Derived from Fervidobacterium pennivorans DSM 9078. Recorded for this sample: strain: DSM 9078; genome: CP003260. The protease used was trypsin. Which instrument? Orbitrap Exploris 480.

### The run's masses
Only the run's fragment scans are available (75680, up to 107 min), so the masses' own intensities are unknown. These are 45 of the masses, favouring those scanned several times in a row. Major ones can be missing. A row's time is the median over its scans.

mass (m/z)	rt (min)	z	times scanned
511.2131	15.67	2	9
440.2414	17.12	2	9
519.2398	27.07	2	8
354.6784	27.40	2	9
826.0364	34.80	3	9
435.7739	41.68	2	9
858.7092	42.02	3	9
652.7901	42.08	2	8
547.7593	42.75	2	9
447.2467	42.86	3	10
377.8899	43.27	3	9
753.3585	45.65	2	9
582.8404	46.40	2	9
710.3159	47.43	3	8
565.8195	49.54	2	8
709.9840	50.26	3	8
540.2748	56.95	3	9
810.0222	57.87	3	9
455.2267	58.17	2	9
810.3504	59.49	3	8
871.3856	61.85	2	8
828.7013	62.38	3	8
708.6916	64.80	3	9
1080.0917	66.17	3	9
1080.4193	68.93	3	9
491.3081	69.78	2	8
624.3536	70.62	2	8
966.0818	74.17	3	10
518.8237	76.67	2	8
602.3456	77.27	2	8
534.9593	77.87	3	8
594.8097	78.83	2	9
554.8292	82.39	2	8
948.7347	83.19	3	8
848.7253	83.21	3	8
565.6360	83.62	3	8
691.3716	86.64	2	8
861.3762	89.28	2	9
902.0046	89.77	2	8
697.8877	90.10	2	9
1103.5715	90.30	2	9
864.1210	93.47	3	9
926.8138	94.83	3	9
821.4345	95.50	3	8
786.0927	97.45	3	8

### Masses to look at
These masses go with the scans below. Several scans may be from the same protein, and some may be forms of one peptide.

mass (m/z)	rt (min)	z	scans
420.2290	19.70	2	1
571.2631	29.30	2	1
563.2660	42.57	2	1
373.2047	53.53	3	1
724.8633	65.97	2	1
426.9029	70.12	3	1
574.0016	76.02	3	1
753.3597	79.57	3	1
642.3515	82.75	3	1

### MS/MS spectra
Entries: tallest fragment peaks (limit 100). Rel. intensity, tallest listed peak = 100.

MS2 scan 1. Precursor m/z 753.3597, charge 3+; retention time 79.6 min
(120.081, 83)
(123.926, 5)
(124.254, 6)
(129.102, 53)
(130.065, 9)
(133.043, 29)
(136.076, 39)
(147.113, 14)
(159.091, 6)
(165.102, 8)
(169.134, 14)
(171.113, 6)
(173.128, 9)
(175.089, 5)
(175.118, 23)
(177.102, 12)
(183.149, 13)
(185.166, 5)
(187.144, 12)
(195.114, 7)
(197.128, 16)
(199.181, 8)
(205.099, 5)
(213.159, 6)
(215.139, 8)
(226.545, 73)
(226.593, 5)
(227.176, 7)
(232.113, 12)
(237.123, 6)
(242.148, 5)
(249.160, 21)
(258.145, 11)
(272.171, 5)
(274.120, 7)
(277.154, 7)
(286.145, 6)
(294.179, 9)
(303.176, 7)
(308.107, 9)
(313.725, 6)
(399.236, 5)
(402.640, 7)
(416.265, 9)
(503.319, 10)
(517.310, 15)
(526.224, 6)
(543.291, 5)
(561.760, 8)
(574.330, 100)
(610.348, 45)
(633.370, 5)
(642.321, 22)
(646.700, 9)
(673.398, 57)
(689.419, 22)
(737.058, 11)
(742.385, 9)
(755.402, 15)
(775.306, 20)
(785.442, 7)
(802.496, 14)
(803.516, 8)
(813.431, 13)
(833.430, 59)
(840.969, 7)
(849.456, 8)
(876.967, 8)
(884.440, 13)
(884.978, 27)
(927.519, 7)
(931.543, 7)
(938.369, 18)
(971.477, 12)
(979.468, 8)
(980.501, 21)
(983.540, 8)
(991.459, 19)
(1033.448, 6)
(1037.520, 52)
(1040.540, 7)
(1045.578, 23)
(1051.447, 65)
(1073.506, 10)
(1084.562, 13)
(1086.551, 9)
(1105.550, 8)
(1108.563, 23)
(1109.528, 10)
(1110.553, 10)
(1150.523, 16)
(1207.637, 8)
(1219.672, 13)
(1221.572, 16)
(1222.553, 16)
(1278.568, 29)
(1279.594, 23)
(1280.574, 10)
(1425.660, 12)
Suggested sequence: IYSDRDWDVAGFC[Carbamidomethyl]VGTLQR
P(correct): 0.99
Protein: Phosphoribosylformylglycinamidine cyclo-ligase (Ferpe_1969, H9UES4)
Assignments: [(120.081, "immonium F"), (133.043, "immonium C(cam)"), (136.076, "immonium Y"), (159.091, "immonium W"), (171.113, "internal-VA"), (175.118, "y1"), (177.102, "internal-GF-CO"), (187.144, "internal-TL-CO"), (197.128, "internal-TL-H2O"), (205.099, "internal-GF"), (215.139, "internal-TL"), (242.148, "internal-LQ"), (249.160, "a2"), (258.145, "internal-VGT"), (277.154, "b2"), (286.145, "y2-NH3"), (303.176, "y2"), (308.107, "internal-FC[Carbamidomethyl]"), (399.236, "y3-NH3"), (416.265, "y3"), (517.310, "y4"), (526.224, "b8++"), (574.330, "y5"), (673.398, "y6"), (833.430, "y7"), (980.501, "y8"), (991.459, "y17++"), (1033.448, "b8-H2O"), (1037.520, "y9"), (1051.447, "b8"), (1108.563, "y10"), (1150.523, "b9"), (1207.637, "y11"), (1221.572, "b10"), (1278.568, "b11"), (1425.660, "b12")]

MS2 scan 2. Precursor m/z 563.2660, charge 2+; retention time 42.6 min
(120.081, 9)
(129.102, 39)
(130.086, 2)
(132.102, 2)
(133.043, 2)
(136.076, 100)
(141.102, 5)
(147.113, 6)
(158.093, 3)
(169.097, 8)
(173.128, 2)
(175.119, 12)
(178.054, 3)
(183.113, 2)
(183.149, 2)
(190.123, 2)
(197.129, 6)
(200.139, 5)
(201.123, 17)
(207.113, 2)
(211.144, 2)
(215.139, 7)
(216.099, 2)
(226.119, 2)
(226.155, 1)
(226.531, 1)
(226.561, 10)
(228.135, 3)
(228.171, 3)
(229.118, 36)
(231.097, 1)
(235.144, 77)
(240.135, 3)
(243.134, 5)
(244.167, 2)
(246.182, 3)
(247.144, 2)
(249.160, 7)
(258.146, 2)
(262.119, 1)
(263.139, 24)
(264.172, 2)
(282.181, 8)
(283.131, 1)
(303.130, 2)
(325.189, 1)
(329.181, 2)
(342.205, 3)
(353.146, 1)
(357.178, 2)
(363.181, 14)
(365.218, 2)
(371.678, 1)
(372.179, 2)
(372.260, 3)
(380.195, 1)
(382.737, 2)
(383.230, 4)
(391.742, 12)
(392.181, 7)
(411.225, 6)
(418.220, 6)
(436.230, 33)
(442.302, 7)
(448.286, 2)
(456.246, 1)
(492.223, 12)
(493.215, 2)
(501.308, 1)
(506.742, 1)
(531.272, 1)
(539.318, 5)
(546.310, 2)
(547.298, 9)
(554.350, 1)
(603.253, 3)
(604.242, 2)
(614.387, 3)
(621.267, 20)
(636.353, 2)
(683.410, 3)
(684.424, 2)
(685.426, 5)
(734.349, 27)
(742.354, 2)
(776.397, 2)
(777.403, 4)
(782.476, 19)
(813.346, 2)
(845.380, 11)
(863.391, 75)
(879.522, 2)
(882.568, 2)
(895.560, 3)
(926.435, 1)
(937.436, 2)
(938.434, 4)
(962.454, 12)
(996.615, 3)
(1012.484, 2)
Suggested sequence: YVEIEEGMR
P(correct): 0.99
Protein: Phosphoribosylformylglycinamidine cyclo-ligase (Ferpe_1969, H9UES4)
Assignments: [(136.076, "immonium Y"), (158.093, "y1-NH3"), (175.119, "y1"), (201.123, "internal-VE-CO"), (215.139, "internal-EI-CO"), (229.118, "internal-VE"), (235.144, "a2"), (243.134, "internal-EI"), (263.139, "b2"), (342.205, "internal-VEI"), (363.181, "y3"), (372.179, "internal-EIE"), (392.181, "b3"), (492.223, "y4"), (603.253, "y5-H2O"), (604.242, "y5-NH3"), (621.267, "y5"), (734.349, "y6"), (845.380, "y7-H2O"), (863.391, "y7"), (962.454, "y8")]

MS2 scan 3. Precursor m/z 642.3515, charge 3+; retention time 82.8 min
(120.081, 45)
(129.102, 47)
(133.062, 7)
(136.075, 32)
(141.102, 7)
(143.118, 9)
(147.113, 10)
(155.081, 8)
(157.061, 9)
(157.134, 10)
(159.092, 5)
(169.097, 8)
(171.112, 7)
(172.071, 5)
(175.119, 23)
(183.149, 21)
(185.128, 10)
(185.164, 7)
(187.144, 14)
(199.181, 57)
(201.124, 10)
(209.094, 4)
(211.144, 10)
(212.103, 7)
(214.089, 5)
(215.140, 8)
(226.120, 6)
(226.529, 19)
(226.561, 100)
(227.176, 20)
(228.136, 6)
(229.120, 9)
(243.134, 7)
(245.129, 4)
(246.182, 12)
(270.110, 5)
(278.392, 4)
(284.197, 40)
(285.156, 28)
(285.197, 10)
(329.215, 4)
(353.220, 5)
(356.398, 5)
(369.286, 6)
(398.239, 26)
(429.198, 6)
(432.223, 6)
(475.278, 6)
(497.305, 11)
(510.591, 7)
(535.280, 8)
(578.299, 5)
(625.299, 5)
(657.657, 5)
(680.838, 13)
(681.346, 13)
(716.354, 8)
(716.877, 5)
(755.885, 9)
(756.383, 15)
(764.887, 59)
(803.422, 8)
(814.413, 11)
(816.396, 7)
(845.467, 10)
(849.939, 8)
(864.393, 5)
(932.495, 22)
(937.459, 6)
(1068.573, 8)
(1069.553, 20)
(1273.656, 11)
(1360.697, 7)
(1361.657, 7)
Suggested sequence: IIGLPASGFHSNGWSLIR
P(correct): 0.99
Protein: Phosphoribosylformylglycinamidine cyclo-ligase (Ferpe_1969, H9UES4)
Assignments: [(120.081, "immonium F"), (159.092, "immonium W"), (175.119, "y1"), (199.181, "a2"), (227.176, "b2"), (284.197, "b3"), (535.280, "y9++"), (680.838, "y12++"), (681.346, "y12++ 13C"), (716.354, "y13++"), (755.885, "y14-H2O++"), (756.383, "y14-NH3++"), (764.887, "y14++"), (845.467, "y7"), (849.939, "y16++"), (932.495, "y8"), (1069.553, "y9"), (1273.656, "y11")]

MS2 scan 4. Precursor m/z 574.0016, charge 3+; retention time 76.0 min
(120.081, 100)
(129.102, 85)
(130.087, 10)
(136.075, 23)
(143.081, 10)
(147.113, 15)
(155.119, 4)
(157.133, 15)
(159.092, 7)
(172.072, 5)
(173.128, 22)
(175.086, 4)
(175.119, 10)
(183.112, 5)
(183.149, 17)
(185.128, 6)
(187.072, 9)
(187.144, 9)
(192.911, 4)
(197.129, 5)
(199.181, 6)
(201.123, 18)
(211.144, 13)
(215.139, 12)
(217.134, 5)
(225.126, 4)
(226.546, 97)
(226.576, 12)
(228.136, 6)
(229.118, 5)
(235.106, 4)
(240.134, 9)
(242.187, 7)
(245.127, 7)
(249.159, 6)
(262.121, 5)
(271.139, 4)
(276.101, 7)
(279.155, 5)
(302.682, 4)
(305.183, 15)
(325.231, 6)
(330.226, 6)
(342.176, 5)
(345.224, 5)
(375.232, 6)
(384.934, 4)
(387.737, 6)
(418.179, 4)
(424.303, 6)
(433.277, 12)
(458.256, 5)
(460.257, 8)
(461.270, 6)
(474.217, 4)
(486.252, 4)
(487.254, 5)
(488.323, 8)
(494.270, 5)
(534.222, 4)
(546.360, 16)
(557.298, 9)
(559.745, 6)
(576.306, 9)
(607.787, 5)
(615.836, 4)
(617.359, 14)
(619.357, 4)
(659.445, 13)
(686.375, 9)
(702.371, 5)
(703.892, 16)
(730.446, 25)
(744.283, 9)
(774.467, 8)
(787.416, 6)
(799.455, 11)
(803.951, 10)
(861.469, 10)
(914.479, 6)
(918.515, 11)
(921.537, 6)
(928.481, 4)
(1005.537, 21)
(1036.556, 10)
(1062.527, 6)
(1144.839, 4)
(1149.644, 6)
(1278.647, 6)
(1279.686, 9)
Suggested sequence: ISIKELDFDLLKGTK
P(correct): 0.99
Protein: Phosphoribosylformylglycinamidine cyclo-ligase (Ferpe_1969, H9UES4)
Assignments: [(120.081, "immonium F"), (129.102, "y1-H2O"), (130.087, "y1-NH3"), (147.113, "y1"), (173.128, "a2"), (183.112, "b2-H2O"), (201.123, "b2"), (305.183, "y3"), (330.226, "y6++"), (387.737, "y7++"), (433.277, "y4"), (461.270, "y8++"), (486.252, "internal-KELD"), (546.360, "y5"), (659.445, "y6"), (703.892, "y12++"), (774.467, "y7"), (799.455, "b7"), (803.951, "y14++"), (921.537, "y8"), (1036.556, "y9"), (1149.644, "y10")]

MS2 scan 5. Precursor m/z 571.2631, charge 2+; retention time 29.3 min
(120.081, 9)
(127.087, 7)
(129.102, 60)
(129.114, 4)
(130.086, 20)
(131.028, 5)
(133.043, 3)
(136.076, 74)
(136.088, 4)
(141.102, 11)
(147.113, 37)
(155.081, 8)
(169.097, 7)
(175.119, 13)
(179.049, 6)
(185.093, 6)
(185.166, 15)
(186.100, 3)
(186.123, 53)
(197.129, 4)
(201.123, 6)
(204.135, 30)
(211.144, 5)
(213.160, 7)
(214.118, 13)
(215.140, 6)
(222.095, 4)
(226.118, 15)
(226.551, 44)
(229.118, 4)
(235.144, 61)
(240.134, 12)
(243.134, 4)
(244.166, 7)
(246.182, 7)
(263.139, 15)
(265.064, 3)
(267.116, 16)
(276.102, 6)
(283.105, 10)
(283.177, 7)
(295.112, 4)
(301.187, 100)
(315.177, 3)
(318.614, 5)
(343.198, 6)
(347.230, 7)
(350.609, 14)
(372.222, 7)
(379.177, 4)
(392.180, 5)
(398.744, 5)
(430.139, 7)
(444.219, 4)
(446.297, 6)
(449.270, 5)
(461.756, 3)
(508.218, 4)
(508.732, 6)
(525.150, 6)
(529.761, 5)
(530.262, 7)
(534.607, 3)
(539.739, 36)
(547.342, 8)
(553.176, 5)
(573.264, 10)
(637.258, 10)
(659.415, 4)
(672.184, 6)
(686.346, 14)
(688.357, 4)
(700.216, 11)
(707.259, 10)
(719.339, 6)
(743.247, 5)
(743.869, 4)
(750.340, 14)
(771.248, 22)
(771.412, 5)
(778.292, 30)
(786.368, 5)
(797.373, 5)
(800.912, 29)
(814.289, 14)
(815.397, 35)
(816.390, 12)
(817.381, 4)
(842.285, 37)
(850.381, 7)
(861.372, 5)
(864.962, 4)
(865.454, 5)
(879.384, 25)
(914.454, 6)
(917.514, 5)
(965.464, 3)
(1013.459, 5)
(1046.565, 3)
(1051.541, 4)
Compared with scan 2, this peptide measures about 15.99 Da heavier. The peaks in common include that scan's b2, b3 and y1. Moved by the same mass: scan 2's y3 to 379.177, y4 to 508.218, y5 to 637.258, y6 to 750.340, y7 to 879.384.
Suggested sequence: YVEIEEGM[Oxidation]R
P(correct): 0.99
Protein: Phosphoribosylformylglycinamidine cyclo-ligase (Ferpe_1969, H9UES4)
Assignments: [(129.114, "immonium R"), (136.076, "immonium Y"), (175.119, "y1"), (235.144, "a2"), (263.139, "b2"), (315.177, "y3-CH4SO"), (379.177, "y3"), (392.180, "b3"), (444.219, "y4-CH4SO"), (508.218, "y4"), (573.264, "y5-CH4SO"), (637.258, "y5"), (686.346, "y6-CH4SO"), (750.340, "y6"), (861.372, "y7-H2O"), (879.384, "y7"), (914.454, "y8-CH4SO")]

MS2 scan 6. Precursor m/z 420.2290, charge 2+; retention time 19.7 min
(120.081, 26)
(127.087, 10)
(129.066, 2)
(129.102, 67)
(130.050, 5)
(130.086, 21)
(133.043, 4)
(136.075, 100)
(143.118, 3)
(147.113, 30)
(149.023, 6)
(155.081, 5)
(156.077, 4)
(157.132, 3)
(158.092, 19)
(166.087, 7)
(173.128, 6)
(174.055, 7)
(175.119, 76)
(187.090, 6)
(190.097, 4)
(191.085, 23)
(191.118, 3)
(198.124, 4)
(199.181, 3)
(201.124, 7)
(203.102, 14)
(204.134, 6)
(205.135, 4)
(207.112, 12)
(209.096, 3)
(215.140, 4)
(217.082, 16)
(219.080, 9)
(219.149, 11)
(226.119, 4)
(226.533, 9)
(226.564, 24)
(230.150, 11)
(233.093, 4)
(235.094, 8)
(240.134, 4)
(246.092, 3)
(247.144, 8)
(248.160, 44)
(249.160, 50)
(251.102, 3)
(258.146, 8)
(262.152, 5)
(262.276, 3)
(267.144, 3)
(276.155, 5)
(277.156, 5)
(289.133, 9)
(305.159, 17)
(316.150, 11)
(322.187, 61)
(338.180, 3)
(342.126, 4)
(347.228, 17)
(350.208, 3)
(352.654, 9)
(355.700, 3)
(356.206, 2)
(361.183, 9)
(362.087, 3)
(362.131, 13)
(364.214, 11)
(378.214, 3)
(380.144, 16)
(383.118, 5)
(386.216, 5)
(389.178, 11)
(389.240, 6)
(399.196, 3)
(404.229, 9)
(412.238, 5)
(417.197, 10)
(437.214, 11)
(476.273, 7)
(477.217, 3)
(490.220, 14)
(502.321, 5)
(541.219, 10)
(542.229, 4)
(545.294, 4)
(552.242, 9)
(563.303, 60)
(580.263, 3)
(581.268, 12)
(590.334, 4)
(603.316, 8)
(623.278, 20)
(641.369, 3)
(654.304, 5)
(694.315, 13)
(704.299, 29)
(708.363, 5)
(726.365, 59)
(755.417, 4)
Suggested sequence: IYSEVTK
P(correct): 0.99
Protein: Phosphoribosylformylglycinamidine cyclo-ligase (Ferpe_1969, H9UES4)
Assignments: [(129.102, "y1-H2O"), (130.086, "y1-NH3"), (136.075, "immonium Y"), (147.113, "y1"), (230.150, "y2-H2O"), (248.160, "y2"), (249.160, "a2"), (277.156, "b2"), (316.150, "internal-SEV"), (347.228, "y3"), (362.131, "internal-YSE-H2O"), (380.144, "internal-YSE"), (417.197, "internal-SEVT"), (476.273, "y4"), (545.294, "y5-H2O"), (563.303, "y5"), (726.365, "y6")]

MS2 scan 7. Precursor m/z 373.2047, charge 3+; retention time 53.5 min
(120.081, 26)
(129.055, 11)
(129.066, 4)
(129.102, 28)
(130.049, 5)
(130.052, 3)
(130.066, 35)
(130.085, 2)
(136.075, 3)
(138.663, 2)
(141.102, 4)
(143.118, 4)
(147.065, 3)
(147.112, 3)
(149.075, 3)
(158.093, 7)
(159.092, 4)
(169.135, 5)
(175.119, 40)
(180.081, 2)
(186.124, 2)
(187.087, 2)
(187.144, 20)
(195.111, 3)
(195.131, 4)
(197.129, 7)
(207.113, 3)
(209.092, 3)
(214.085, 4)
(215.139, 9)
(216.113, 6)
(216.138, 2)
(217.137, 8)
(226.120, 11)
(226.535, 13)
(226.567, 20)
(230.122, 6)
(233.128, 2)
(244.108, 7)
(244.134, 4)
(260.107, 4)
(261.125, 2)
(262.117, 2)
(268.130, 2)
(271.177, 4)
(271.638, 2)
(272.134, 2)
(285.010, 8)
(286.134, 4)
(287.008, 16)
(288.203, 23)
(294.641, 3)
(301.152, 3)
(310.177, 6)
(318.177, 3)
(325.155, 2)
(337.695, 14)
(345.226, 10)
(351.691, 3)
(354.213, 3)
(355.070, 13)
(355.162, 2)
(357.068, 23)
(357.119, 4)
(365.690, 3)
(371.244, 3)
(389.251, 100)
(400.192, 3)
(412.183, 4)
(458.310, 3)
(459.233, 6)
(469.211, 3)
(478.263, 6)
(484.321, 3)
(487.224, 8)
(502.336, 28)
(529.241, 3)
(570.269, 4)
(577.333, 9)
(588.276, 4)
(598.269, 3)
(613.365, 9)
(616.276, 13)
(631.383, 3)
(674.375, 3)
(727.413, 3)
Suggested sequence: DKGWEITIR
P(correct): 0.99
Protein: Phosphoribosylformylglycinamidine cyclo-ligase (Ferpe_1969, H9UES4)
Assignments: [(158.093, "y1-NH3"), (159.092, "immonium W"), (175.119, "y1"), (186.124, "y3-H2O++"), (195.131, "y3++"), (216.138, "a2"), (226.120, "b2-H2O"), (244.134, "b2"), (271.177, "y2-NH3"), (288.203, "y2"), (301.152, "b3"), (371.244, "y3-H2O"), (389.251, "y3"), (469.211, "b4-H2O"), (484.321, "y4-H2O"), (487.224, "b4"), (502.336, "y4"), (588.276, "a5"), (598.269, "b5-H2O"), (613.365, "y5-H2O"), (616.276, "b5"), (631.383, "y5")]

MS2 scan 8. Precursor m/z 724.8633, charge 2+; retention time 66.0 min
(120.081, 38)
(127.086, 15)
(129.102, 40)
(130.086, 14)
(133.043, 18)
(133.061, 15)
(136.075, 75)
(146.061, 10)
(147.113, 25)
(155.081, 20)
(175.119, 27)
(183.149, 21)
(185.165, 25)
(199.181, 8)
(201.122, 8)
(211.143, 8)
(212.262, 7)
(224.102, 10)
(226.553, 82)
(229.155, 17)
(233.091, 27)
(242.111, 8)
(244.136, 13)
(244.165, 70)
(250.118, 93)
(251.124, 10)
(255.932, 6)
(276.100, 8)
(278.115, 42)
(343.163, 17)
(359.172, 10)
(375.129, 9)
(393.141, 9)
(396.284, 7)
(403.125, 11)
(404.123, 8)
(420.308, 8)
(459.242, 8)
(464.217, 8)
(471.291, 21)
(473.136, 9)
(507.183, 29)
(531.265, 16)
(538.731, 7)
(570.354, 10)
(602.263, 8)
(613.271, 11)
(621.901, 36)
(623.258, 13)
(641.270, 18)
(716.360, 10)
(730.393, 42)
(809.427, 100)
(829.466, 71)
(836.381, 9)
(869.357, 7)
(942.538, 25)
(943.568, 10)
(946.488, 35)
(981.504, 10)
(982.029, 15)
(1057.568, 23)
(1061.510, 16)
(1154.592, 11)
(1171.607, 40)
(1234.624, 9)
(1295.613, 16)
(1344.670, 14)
Suggested sequence: NYNDIVC[Carbamidomethyl]VGGLPK
P(correct): 0.99
Protein: Phosphoribosylformylglycinamidine cyclo-ligase (Ferpe_1969, H9UES4)
Assignments: [(129.102, "y1-H2O"), (130.086, "y1-NH3"), (133.043, "immonium C(cam)"), (136.075, "immonium Y"), (147.113, "y1"), (183.149, "internal-LP-CO"), (211.143, "internal-LP"), (244.165, "y2"), (250.118, "a2"), (278.115, "b2"), (343.163, "internal-NDI"), (359.172, "internal-VC[Carbamidomethyl]V"), (375.129, "b3-NH3"), (393.141, "internal-YND"), (471.291, "y5"), (507.183, "b4"), (570.354, "y6"), (602.263, "b5-H2O"), (716.360, "precursor-NH3++"), (730.393, "y7"), (829.466, "y8"), (942.538, "y9"), (1057.568, "y10"), (1154.592, "y11-NH3"), (1171.607, "y11")]

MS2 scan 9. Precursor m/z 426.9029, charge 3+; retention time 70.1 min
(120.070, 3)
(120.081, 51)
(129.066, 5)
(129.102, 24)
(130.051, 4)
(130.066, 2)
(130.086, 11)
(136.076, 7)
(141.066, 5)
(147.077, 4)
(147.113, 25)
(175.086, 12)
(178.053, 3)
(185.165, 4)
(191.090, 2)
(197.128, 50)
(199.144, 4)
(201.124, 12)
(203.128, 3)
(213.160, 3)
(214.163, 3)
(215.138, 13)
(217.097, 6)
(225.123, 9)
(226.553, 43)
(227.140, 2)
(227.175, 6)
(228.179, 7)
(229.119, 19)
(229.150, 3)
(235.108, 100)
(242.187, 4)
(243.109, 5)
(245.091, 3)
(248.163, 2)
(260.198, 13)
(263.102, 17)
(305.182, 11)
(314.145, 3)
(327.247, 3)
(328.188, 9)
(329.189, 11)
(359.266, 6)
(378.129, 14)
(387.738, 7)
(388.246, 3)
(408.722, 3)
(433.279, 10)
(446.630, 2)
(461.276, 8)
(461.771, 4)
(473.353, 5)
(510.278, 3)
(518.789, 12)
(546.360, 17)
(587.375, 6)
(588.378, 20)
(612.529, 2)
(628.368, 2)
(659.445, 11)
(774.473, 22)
Relative to scan 4, the neutral mass is about 441.30 Da lighter. Shared peaks include scan 4's y1, y3, y4, y5, y6, y7, y7++ and y8++.
Suggested sequence: ELDFDLLKGTK
P(correct): 0.99
Protein: Phosphoribosylformylglycinamidine cyclo-ligase (Ferpe_1969, H9UES4)
Assignments: [(120.081, "immonium F"), (129.102, "y1-H2O"), (130.086, "y1-NH3"), (147.113, "y1"), (215.138, "a2"), (225.123, "b2-H2O"), (248.163, "y2"), (305.182, "y3"), (378.129, "internal-DFD"), (387.738, "y7++"), (433.279, "y4"), (461.276, "y8++"), (510.278, "y9-NH3++"), (518.789, "y9++"), (546.360, "y5"), (659.445, "y6"), (774.473, "y7")]

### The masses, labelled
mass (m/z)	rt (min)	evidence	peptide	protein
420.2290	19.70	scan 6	IYSEVTK	Phosphoribosylformylglycinamidine cyclo-ligase (H9UES4)
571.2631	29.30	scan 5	YVEIEEGM[Oxidation]R	Phosphoribosylformylglycinamidine cyclo-ligase (H9UES4)
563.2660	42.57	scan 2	YVEIEEGMR	Phosphoribosylformylglycinamidine cyclo-ligase (H9UES4)
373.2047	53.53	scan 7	DKGWEITIR	Phosphoribosylformylglycinamidine cyclo-ligase (H9UES4)
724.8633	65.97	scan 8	NYNDIVC[Carbamidomethyl]VGGLPK	Phosphoribosylformylglycinamidine cyclo-ligase (H9UES4)
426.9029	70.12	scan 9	ELDFDLLKGTK	Phosphoribosylformylglycinamidine cyclo-ligase (H9UES4)
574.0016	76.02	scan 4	ISIKELDFDLLKGTK	Phosphoribosylformylglycinamidine cyclo-ligase (H9UES4)
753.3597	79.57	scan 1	IYSDRDWDVAGFC[Carbamidomethyl]VGTLQR	Phosphoribosylformylglycinamidine cyclo-ligase (H9UES4)
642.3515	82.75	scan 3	IIGLPASGFHSNGWSLIR	Phosphoribosylformylglycinamidine cyclo-ligase (H9UES4)

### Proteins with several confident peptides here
- Scans 1, 2, 3, 4, 5, 6, 7, 8 and 9: 8 peptides of Phosphoribosylformylglycinamidine cyclo-ligase (Ferpe_1969, H9UES4). These scans cover residues 103-115, 159-177, 190-207, 215-236, 262-270 and 281-289 of its 330 residues.